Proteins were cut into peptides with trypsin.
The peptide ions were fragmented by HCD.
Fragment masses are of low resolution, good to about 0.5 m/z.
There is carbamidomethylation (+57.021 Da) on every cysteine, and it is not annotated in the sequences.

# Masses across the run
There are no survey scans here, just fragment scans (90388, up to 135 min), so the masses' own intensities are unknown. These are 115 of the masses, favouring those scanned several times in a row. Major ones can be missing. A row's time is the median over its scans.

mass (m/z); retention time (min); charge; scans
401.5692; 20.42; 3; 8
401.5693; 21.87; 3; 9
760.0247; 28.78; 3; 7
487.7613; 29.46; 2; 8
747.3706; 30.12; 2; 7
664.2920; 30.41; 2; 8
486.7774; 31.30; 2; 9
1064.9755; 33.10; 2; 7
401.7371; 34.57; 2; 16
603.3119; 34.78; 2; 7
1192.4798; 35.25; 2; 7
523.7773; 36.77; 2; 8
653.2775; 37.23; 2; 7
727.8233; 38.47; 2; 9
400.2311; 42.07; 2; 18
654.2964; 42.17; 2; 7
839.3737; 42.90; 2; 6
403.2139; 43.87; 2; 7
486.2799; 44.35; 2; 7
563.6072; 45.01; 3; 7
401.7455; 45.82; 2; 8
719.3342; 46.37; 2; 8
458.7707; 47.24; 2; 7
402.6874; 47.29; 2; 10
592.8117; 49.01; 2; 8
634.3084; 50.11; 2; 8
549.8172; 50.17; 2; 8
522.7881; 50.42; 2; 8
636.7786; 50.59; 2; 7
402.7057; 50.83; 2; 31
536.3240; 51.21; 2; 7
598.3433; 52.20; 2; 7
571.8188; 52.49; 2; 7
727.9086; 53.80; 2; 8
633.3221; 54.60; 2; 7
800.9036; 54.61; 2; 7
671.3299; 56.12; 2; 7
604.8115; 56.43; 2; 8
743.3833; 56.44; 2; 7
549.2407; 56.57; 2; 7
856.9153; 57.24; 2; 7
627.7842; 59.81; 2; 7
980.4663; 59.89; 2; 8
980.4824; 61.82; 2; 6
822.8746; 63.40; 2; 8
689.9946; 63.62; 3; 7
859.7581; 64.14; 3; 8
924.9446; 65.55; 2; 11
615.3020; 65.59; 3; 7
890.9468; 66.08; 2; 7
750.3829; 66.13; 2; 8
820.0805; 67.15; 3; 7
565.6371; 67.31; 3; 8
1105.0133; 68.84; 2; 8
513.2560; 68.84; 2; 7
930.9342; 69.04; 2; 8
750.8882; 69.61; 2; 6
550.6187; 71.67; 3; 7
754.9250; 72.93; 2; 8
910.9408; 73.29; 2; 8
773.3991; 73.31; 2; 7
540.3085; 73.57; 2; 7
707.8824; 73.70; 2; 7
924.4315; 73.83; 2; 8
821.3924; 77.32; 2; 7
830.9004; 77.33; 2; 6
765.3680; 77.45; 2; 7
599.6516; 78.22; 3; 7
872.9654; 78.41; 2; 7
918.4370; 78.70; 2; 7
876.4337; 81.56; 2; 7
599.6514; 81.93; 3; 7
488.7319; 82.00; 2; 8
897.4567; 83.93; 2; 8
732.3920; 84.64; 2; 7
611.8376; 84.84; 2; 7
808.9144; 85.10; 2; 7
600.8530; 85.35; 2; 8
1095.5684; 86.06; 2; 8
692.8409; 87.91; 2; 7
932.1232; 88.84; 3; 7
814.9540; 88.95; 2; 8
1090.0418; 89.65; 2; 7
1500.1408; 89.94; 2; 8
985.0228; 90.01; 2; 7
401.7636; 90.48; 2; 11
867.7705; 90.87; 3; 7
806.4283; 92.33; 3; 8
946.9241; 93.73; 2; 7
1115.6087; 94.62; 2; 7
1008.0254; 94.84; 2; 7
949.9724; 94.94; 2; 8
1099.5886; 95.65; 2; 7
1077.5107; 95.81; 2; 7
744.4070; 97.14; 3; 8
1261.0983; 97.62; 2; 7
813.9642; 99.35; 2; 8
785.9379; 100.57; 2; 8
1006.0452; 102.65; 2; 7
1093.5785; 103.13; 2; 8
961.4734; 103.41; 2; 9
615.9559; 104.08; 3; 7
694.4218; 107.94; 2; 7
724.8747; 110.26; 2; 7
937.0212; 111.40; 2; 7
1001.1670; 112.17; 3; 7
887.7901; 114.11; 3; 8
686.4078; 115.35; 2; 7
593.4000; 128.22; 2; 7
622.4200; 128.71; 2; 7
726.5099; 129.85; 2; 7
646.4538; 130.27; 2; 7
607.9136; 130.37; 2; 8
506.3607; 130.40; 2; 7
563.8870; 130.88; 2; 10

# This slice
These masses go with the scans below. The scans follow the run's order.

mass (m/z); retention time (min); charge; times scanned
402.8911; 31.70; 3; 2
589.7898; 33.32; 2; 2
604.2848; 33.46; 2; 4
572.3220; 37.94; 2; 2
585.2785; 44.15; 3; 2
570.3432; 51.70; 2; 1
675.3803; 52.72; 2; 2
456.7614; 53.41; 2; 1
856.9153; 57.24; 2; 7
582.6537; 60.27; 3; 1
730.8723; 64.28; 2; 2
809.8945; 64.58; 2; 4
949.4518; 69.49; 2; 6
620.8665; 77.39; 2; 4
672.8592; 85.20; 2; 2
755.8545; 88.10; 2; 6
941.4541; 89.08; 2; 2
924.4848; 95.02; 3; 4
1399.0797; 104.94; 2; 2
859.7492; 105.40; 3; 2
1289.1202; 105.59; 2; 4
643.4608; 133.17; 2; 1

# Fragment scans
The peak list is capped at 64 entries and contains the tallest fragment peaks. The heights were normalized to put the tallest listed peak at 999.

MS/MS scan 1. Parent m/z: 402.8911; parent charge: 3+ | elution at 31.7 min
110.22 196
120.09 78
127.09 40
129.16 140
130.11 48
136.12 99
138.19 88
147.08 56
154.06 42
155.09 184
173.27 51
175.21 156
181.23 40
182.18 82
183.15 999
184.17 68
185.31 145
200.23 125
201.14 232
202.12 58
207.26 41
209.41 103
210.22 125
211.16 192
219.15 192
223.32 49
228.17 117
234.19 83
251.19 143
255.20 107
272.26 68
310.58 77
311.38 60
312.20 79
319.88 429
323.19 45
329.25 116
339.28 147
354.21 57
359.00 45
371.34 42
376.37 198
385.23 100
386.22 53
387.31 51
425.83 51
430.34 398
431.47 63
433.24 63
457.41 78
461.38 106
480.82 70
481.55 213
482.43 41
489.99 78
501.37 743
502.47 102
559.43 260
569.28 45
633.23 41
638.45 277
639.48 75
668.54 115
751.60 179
Peak labels:
110.22 immonium H
175.21 y1
201.14 a2
211.16 b2-18
251.19 y5^2+
255.20 y2-17
272.26 y2
312.20 y3-17
319.88 y6^2+
329.25 y3
339.28 b3-18
376.37 y7^2+
425.83 y8^2+
430.34 y4
431.47 y4 M+1
489.99 y9^2+
501.37 y5
502.47 y5 M+1
638.45 y6
639.48 y6 M+1
751.60 y7
Candidates:
* EVQVLHATGPR (secure, 99%)

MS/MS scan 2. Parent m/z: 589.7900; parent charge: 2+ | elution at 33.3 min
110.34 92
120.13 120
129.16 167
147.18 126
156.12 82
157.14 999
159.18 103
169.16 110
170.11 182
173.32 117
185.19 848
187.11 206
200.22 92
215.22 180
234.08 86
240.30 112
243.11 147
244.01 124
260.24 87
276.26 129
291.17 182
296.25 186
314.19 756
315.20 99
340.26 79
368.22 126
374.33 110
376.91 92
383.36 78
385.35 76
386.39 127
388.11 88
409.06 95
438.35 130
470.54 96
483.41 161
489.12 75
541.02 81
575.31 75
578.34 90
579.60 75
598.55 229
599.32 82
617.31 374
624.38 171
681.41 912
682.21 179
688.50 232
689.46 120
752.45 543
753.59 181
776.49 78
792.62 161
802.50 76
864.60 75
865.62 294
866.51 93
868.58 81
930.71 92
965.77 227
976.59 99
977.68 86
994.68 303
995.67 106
Peak labels:
129.16 y1-18
147.18 y1
157.14 a2
185.19 b2
234.08 y2
291.17 y3
296.25 b3-18
314.19 b3
376.91 y8^2+
438.35 y4
470.54 a5
489.12 y10-18^2+
624.38 y6
681.41 y7
752.45 y8
753.59 y8 M+1
865.62 y9
866.51 y9 M+1
976.59 y10-18
994.68 y10
995.67 y10 M+1
Candidates:
* AIELAGGEM(+15.99)GSK (secure, 99%)

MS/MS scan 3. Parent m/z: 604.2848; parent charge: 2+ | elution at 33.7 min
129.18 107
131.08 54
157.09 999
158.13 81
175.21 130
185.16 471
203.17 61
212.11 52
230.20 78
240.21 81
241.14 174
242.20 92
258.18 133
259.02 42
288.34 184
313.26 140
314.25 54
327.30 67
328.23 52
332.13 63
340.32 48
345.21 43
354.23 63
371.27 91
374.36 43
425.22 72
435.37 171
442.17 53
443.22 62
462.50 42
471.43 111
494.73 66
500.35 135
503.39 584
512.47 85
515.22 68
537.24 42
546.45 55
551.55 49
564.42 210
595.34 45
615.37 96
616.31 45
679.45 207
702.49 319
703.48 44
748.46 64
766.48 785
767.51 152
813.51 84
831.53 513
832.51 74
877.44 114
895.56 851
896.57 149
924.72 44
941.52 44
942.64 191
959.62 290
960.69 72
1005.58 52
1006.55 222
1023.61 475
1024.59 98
Peak labels:
157.09 a2 or y1-18
175.21 y1
185.16 b2
288.34 y2
313.26 b3
340.32 y5^2+
425.22 b4-17
435.37 y3
503.39 y8-18^2+
546.45 y4-18
564.42 y4
679.45 y5
748.46 y6-18
766.48 y6
767.51 y6 M+1
877.44 y7-18
895.56 y7
896.57 y7 M+1
1006.55 y8-17
1023.61 y8
1024.59 y8 M+1
Candidates:
* ALQESDEM(+15.99)LR (secure, 99%)

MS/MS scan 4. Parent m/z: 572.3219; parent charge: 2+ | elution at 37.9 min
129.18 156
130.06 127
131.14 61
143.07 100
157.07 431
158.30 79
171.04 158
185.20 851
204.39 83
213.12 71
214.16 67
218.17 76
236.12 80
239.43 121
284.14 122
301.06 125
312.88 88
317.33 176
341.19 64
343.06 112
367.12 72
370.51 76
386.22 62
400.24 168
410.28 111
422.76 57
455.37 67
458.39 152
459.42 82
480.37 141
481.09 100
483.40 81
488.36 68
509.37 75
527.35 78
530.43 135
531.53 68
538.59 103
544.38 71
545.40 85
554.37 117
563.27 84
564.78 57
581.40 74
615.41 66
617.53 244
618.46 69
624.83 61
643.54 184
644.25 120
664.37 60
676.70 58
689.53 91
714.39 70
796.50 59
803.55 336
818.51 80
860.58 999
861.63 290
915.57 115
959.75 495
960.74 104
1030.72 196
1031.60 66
Peak labels:
129.18 y1-18
157.07 a2
185.20 b2
218.17 y2
317.33 y3
341.19 b4
459.42 y5
480.37 y11^2+
509.37 b6-18
527.35 b6
530.43 y6
563.27 precursor-18^2+
617.53 y7
618.46 y7 M+1
803.55 y9
860.58 y10
861.63 y10 M+1
959.75 y11
960.74 y11 M+1
1030.72 y12
1031.60 y12 M+1
Candidates:
* IAVGGESAAAVAK (secure, 99%)

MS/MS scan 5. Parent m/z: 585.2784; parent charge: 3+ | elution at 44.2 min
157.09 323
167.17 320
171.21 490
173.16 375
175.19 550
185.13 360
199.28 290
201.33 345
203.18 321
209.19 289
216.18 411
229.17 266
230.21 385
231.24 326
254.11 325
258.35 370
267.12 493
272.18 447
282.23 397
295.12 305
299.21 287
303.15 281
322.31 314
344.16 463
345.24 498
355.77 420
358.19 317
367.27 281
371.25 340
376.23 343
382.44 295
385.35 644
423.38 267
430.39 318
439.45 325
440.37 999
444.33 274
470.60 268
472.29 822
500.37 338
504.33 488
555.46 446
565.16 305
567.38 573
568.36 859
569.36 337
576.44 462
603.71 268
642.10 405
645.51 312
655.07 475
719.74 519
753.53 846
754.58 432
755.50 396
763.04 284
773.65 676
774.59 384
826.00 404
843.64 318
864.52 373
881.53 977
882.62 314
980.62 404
Peak labels:
175.19 y1
230.21 b2
299.21 b3-18
303.15 y2
423.38 y3-17
440.37 y3
555.46 y9^2+
568.36 y4
569.36 y4 M+1
719.74 y12^2+
753.53 y6
754.58 y6 M+1
763.04 y13^2+
881.53 y7
882.62 y7 M+1
980.62 y8
Candidates:
* NN(+0.98)SLSQEVQNAQHQR (uncertain, 60%)
* N(+0.98)NSLSQEVQNAQHQR (outside chance, 30%)
* NNSLSQ(+0.98)EVQNAQHQR (outside chance, 5%)
Too few site-determining ions to place the modification firmly.

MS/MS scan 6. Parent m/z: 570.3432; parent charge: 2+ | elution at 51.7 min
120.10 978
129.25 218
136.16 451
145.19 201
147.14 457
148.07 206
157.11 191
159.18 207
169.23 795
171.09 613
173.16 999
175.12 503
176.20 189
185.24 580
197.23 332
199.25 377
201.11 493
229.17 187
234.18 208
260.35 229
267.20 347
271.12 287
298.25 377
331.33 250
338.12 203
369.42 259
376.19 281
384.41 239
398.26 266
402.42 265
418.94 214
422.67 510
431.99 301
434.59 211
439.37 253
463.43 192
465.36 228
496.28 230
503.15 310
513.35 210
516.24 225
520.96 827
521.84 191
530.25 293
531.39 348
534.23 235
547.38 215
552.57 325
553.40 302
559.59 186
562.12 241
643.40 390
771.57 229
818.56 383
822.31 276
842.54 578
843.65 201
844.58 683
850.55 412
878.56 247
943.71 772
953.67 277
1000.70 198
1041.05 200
Peak labels:
129.25 y1-18
147.14 y1
169.23 a2
197.23 b2
260.35 y2
298.25 b3
331.33 y3
402.42 y4
513.35 y5-17
520.96 y10^2+
530.25 y5
643.40 y6
771.57 y7
842.54 y8
843.65 y8 M+1
943.71 y9
Candidates:
* VPTAQLQAAIK (secure, 99%)

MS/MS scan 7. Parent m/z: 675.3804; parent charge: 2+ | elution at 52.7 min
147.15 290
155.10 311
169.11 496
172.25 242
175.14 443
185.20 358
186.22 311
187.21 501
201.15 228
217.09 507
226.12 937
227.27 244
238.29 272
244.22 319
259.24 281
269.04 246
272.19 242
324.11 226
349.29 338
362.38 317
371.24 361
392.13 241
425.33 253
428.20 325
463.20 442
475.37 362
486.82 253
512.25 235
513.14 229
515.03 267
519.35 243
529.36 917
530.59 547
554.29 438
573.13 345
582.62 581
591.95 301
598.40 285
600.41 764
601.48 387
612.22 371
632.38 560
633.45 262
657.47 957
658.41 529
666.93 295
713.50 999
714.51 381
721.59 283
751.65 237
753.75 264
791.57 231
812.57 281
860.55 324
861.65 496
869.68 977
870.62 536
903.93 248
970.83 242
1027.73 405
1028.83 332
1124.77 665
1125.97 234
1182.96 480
Peak labels:
169.11 b2
175.14 y1
226.12 b3
272.19 y2
371.24 y3
463.20 b6-18
512.25 y5-17
529.36 y5
600.41 y6
601.48 y6 M+1
713.50 y7
714.51 y7 M+1
812.57 y8
860.55 b11-18
869.68 y9
870.62 y9 M+1
1027.73 y11
1028.83 y11 M+1
1124.77 y12
Candidates:
* PAGPGTGVIAGTVPR (secure, 99%)

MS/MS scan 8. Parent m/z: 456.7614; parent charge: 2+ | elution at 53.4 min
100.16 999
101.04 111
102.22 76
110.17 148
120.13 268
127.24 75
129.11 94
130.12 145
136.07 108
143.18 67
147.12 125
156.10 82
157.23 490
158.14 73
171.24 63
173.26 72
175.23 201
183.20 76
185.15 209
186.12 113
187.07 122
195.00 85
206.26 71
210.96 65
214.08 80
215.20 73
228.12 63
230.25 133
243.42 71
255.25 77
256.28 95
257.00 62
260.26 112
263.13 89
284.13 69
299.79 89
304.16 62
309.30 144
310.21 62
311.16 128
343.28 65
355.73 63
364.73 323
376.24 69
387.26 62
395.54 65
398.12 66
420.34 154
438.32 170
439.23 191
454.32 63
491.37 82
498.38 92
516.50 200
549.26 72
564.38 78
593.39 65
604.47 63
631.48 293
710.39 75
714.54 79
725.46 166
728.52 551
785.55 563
Peak labels:
157.23 a2 or y1-18
175.23 y1
185.15 b2
364.73 y6^2+
387.26 y3
498.38 y4-18 or a5
516.50 y4
631.48 y5
728.52 y6
Candidates:
* ALPDEVLR (secure, 98%)

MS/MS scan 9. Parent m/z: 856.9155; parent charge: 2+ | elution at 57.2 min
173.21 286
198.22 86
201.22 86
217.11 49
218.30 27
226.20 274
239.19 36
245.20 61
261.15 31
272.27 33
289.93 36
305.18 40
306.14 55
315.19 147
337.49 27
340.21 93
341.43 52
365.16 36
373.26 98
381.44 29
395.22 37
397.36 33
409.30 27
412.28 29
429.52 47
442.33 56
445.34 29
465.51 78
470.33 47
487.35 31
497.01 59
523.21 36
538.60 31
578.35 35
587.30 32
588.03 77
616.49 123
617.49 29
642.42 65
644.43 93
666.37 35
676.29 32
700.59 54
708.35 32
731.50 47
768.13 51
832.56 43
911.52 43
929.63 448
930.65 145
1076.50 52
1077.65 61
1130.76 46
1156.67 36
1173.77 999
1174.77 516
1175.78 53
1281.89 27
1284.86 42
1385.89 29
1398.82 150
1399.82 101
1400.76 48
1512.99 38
Peak labels:
173.21 a2
201.22 b2
272.27 y2
315.19 b3
373.26 y3
395.22 b4-17
412.28 b4
465.51 y8^2+
470.33 y4-18
616.49 y5
617.49 y5 M+1
731.50 y6
832.56 y7
911.52 y8-18
929.63 y8
930.65 y8 M+1
1076.50 y9
1156.67 y10-17
1173.77 y10
1174.77 y10 M+1
1284.86 y11-17
1398.82 y12
1399.82 y12 M+1
1512.99 y13
Candidates:
* SINPQPFPTDQDTPR (secure, 99%)

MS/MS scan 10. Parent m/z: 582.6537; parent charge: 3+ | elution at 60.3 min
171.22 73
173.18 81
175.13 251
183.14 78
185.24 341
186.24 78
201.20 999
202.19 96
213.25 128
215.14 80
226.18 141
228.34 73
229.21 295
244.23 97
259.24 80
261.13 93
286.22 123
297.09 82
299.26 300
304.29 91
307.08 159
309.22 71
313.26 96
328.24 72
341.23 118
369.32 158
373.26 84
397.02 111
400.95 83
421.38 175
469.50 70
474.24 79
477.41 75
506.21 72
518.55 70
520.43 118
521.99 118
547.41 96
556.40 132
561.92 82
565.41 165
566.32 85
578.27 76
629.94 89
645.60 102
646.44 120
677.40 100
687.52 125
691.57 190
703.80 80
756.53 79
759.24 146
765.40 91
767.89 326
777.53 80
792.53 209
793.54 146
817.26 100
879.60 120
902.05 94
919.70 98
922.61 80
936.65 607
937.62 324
Peak labels:
175.13 y1
185.24 a2
213.25 b2
286.22 y2-18
304.29 y2
313.26 a3
341.23 b3
469.50 y11^3+
556.40 y9^2+
629.94 y10^2+
703.80 y11^2+
756.53 y6
767.89 y12^2+
777.53 b13-18^2+
817.26 y13^2+
Candidates:
* IVQFFAQRPQVQER (probable, 90%)

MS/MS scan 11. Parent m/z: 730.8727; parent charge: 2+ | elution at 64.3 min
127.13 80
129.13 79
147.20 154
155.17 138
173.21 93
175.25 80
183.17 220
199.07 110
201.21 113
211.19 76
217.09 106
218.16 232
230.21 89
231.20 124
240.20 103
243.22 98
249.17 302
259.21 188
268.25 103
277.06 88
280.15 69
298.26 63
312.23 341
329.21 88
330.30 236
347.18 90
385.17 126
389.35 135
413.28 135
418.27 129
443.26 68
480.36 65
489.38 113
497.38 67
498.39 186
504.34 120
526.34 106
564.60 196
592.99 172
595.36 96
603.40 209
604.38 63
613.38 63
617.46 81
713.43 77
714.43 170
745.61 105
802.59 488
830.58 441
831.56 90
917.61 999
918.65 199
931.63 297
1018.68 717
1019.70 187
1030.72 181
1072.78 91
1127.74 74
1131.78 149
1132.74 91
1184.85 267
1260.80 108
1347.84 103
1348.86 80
Peak labels:
129.13 y1-18
147.20 y1
201.21 y2-17
218.16 y2
249.17 a2
259.21 b2-18
329.21 y3-18
330.30 y3-17
347.18 y3
413.28 b4-18
418.27 y4
489.38 y5
526.34 b5-18
564.60 y11^2+
592.99 y12^2+
603.40 y6
604.38 y6 M+1
613.38 b6-18
714.43 y7-17
830.58 y8
831.56 y8 M+1
917.61 y9
918.65 y9 M+1
1030.72 y10
1127.74 y11
1184.85 y12
Candidates:
* EFGPLSVQNAAEAK (secure, 99%)

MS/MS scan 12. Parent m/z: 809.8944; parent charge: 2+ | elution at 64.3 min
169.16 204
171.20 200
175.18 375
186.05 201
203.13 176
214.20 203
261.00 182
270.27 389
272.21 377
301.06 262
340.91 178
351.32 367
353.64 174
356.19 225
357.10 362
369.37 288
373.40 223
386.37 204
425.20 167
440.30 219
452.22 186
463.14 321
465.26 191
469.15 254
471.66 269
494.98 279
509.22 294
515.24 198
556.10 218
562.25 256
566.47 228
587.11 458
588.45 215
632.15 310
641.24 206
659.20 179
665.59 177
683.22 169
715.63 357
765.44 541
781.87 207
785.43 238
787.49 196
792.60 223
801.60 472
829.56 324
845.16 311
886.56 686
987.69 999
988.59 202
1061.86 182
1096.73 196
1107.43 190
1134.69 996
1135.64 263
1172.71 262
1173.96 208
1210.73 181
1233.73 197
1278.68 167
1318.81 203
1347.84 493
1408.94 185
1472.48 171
Peak labels:
175.18 y1
272.21 b3
369.37 b4-17
386.37 b4
632.15 b6
715.63 y6
829.56 y7
886.56 y8
987.69 y9
988.59 y9 M+1
1134.69 y10
1135.64 y10 M+1
1233.73 y11
1347.84 y12
Candidates:
* GDVNVFTGNPSLQDR (secure, 99%)

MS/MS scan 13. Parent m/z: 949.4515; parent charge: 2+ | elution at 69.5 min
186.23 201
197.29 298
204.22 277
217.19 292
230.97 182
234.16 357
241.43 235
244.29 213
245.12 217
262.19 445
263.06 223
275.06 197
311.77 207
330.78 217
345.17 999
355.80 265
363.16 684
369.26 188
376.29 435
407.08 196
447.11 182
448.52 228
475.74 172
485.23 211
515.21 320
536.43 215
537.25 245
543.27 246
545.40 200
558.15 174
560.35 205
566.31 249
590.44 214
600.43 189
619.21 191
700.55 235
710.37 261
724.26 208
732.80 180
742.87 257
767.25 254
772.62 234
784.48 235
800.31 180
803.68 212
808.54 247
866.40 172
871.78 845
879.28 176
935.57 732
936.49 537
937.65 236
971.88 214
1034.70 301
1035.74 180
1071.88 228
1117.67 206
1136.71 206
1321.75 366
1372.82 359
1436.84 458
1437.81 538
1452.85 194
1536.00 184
Peak labels:
186.23 y2-18
204.22 y2
234.16 a2
244.29 b2-18
245.12 b2-17
262.19 b2
345.17 b3-18
363.16 b3
376.29 y4
560.35 b5-17
600.43 y7-17
935.57 y10
936.49 y10 M+1
1034.70 y11
1035.74 y11 M+1
1117.67 y12-18
1321.75 y14
1436.84 y15
Candidates:
* NFTVDGETVGNM(+15.99)VAATAGK (secure, 99%)

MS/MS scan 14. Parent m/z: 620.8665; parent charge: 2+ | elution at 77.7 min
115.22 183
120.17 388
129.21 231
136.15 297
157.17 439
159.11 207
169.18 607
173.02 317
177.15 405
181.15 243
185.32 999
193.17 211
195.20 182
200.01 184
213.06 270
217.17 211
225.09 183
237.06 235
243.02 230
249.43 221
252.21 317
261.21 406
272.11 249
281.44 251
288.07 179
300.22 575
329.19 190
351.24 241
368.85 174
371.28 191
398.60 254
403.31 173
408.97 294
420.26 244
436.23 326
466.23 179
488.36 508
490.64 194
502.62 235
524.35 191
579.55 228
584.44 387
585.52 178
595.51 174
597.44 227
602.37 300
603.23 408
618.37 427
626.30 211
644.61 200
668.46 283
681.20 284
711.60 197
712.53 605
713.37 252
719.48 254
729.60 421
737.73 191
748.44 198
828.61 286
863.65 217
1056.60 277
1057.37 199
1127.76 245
Peak labels:
129.21 y1-18
157.17 a2
185.32 b2
261.21 y2
300.22 b3
371.28 y3-18
488.36 y4
584.44 y5-17
585.52 y5-17 M+1
729.60 y6
828.61 y7
1056.60 y9
1127.76 y10
Candidates:
* IADLVQLVQNK (secure, 99%)

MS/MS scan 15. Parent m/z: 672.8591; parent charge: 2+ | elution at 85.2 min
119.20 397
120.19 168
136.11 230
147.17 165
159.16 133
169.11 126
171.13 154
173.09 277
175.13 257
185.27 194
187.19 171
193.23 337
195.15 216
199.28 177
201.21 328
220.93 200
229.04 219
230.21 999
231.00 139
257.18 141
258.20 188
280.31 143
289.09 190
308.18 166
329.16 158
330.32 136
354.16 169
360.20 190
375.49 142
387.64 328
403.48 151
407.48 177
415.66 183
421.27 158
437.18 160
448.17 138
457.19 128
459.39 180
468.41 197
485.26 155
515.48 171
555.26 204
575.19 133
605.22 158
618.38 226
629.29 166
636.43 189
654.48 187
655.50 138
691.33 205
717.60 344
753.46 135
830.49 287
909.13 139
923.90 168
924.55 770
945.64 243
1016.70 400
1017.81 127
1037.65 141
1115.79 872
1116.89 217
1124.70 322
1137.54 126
Peak labels:
175.13 y1
230.21 b2
329.16 b3
375.49 y3
515.48 b5
618.38 y5
717.60 y6
830.49 y7
945.64 y8
1016.70 y9
1017.81 y9 M+1
1115.79 y10
1116.89 y10 M+1
Candidates:
* TQVADLVQDLSR (secure, 99%)

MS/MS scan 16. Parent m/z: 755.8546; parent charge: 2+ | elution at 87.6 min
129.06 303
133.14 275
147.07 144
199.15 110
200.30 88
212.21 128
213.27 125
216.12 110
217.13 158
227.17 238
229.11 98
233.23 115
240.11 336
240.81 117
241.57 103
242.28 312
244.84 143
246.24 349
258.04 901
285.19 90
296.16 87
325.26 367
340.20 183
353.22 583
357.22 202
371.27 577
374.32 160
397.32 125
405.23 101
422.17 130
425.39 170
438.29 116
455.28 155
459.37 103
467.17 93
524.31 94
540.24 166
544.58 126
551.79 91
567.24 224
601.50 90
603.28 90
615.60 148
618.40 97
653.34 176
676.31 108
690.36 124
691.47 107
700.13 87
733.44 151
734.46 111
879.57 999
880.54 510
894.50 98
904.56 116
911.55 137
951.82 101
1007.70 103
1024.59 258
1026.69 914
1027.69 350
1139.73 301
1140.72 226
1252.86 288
Peak labels: no assignments
Candidates: not identified

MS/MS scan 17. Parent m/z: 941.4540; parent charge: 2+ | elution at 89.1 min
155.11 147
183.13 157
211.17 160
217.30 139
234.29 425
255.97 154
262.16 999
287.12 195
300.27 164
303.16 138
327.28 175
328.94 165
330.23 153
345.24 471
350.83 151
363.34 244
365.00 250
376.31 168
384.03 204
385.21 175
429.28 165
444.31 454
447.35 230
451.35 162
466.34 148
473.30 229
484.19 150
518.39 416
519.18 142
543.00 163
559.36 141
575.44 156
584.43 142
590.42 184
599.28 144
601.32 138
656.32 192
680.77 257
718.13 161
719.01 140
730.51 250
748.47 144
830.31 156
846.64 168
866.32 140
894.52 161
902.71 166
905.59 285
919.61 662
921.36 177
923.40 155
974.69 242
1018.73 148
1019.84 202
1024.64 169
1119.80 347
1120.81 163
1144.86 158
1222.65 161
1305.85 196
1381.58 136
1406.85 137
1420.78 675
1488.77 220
Against scan 13, the neutral mass is about 16.00 Da lighter. Recurring here: scan 13's b2, b3 and y4. Moved by the same mass: that scan's y10 to 919.61, y11 to 1018.73, y14 to 1305.85, y15 to 1420.78.
Peak labels:
234.29 a2
262.16 b2
345.24 b3-18
363.34 b3
376.31 y4
444.31 b4-18
447.35 y5
518.39 y6
559.36 b5-18
730.51 y8-18
748.47 y8
919.61 y10
1018.73 y11
1119.80 y12
1120.81 y12 M+1
1305.85 y14
1420.78 y15
1488.77 b15-18
Candidates:
* NFTVDGETVGNMVAATAGK (secure, 99%)

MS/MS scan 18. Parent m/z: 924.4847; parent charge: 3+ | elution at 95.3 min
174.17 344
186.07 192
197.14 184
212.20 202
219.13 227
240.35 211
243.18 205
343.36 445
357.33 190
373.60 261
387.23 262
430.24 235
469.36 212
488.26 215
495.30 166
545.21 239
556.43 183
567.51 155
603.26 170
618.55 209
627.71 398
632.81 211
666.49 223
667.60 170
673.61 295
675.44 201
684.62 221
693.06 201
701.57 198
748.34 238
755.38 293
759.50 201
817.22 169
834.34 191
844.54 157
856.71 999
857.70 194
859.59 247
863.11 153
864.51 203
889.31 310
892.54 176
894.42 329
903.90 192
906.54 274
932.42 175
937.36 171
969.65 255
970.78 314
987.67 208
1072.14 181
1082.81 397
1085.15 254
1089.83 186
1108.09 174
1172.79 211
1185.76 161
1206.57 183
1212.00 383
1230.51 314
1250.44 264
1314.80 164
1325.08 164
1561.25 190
Peak labels:
186.07 b2
343.36 y3
556.43 y5
666.49 y6-18
684.62 y6
755.38 y7
856.71 y8
857.70 y8 M+1
863.11 y23^3+
864.51 y15^2+
969.65 y9
1082.81 y10
1172.79 b11
1212.00 y11
1325.08 y12
Candidates:
* GQKPGEGYNIQQM(+15.99)LEILTAQNVPVK (secure, 99%)

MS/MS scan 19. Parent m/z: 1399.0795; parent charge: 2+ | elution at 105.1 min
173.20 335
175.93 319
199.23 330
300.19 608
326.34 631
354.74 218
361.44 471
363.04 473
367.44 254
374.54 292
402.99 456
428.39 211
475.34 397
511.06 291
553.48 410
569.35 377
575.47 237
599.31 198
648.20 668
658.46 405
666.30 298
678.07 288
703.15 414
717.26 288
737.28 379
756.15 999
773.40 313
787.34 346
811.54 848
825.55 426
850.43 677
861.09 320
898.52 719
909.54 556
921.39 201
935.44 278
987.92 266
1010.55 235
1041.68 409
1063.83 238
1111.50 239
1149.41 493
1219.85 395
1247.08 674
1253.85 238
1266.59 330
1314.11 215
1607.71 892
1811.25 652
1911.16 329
Peak labels: no assignments
Candidates: unknown

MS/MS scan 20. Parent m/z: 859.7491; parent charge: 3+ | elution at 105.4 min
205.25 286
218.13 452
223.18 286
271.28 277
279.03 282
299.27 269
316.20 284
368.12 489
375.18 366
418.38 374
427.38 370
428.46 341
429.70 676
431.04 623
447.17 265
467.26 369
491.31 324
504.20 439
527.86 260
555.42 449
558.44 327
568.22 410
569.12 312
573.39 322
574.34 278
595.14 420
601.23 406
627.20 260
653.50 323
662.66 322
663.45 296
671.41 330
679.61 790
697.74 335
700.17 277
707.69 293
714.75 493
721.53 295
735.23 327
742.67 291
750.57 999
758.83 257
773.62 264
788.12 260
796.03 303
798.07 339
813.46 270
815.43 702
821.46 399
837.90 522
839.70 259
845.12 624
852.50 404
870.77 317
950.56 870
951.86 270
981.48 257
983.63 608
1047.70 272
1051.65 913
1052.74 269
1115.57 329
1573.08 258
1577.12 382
Peak labels:
218.13 y2
279.03 b7^2+
527.86 b13^2+
671.41 b8
679.61 y6
707.69 b16^2+
742.67 b9
750.57 y7
798.07 y15^2+
813.46 b10
821.46 y8
852.50 b11-18
950.56 y9
983.63 b12
1051.65 y10
1052.74 y10 M+1
Candidates:
* AAGGEIGDAAGIADEDLTEAAQYGIAK (probable, 90%)

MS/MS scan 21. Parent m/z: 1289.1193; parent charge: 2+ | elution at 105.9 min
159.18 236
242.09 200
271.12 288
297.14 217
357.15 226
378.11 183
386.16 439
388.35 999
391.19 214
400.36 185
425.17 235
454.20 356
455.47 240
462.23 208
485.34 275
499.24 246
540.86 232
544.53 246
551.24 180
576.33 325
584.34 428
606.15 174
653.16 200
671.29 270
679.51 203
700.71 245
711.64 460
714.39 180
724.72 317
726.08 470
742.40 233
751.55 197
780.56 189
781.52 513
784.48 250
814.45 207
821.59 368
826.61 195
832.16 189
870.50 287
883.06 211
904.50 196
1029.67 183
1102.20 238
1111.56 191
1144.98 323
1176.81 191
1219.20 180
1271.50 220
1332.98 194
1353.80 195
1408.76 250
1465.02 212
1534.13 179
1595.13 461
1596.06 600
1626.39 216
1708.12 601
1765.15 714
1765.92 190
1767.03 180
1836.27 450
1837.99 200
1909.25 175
The same neutral mass as scan 20, at another charge and at about the same time. Recurring here: that scan's b8, b9, y6 and y8.
Peak labels:
386.16 b5
388.35 y4
499.24 b6
551.24 y5
671.29 b8
679.51 y6
714.39 a9
742.40 b9
821.59 y8
870.50 b11
883.06 y17^2+
1408.76 y13
1595.13 y15
1708.12 y16
1765.15 y17
1836.27 y18
Candidates:
* AAGGEIGDAAGIADEDLTEAAQYGIAK (probable, 90%)

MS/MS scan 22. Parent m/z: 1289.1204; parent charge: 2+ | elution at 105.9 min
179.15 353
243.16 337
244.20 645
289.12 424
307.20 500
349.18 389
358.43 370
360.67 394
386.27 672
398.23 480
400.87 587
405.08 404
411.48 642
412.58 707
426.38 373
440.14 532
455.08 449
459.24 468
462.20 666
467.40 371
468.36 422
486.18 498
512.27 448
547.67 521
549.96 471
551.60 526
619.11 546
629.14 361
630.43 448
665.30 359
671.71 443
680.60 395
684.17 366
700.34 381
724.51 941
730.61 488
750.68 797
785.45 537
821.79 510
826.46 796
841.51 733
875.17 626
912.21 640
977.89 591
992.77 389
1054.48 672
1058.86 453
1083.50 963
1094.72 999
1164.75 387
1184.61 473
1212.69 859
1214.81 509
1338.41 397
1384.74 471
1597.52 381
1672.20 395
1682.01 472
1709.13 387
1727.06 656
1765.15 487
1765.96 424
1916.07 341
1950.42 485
The same neutral mass as scan 20, at another charge and at about the same time. The peaks in common include scan 20's b8, y7 and y8.
Peak labels:
386.27 b5
551.60 y5
671.71 b8
724.51 b9-18
750.68 y7
821.79 y8
1164.75 y11
1765.15 y17
1765.96 y17 M+1
Candidates:
* AAGGEIGDAAGIADEDLTEAAQYGIAK (probable, 90%)

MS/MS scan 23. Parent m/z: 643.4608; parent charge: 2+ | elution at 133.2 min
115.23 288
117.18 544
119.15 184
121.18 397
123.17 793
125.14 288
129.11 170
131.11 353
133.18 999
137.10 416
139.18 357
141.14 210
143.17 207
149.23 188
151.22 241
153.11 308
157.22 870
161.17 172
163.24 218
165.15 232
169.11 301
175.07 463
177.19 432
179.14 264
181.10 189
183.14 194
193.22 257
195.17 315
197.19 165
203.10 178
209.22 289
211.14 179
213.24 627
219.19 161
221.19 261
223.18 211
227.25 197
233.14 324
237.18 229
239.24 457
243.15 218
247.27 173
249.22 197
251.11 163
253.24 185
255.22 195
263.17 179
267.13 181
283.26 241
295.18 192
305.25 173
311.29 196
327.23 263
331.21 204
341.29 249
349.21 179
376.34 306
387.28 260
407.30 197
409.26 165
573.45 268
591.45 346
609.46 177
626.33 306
Peak labels: no assignments
Candidates: no peptide assigned

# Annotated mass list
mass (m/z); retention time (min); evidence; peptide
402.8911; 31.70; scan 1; EVQVLHATGPR
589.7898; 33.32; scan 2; AIELAGGEM(+15.99)GSK
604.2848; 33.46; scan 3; ALQESDEM(+15.99)LR
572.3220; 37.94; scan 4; IAVGGESAAAVAK
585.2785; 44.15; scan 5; NN(+0.98)SLSQEVQNAQHQR (site uncertain)
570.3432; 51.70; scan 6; VPTAQLQAAIK
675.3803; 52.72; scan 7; PAGPGTGVIAGTVPR
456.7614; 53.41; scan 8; ALPDEVLR
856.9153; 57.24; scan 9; SINPQPFPTDQDTPR
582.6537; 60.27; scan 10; IVQFFAQRPQVQER
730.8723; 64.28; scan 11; EFGPLSVQNAAEAK
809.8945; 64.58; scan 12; GDVNVFTGNPSLQDR
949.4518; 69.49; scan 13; NFTVDGETVGNM(+15.99)VAATAGK
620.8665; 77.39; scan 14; IADLVQLVQNK
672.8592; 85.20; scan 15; TQVADLVQDLSR
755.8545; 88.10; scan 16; not assigned
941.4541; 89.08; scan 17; NFTVDGETVGNMVAATAGK
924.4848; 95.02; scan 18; GQKPGEGYNIQQM(+15.99)LEILTAQNVPVK
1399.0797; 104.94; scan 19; not assigned
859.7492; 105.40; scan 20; AAGGEIGDAAGIADEDLTEAAQYGIAK
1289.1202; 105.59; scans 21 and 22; AAGGEIGDAAGIADEDLTEAAQYGIAK
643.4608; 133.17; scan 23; not assigned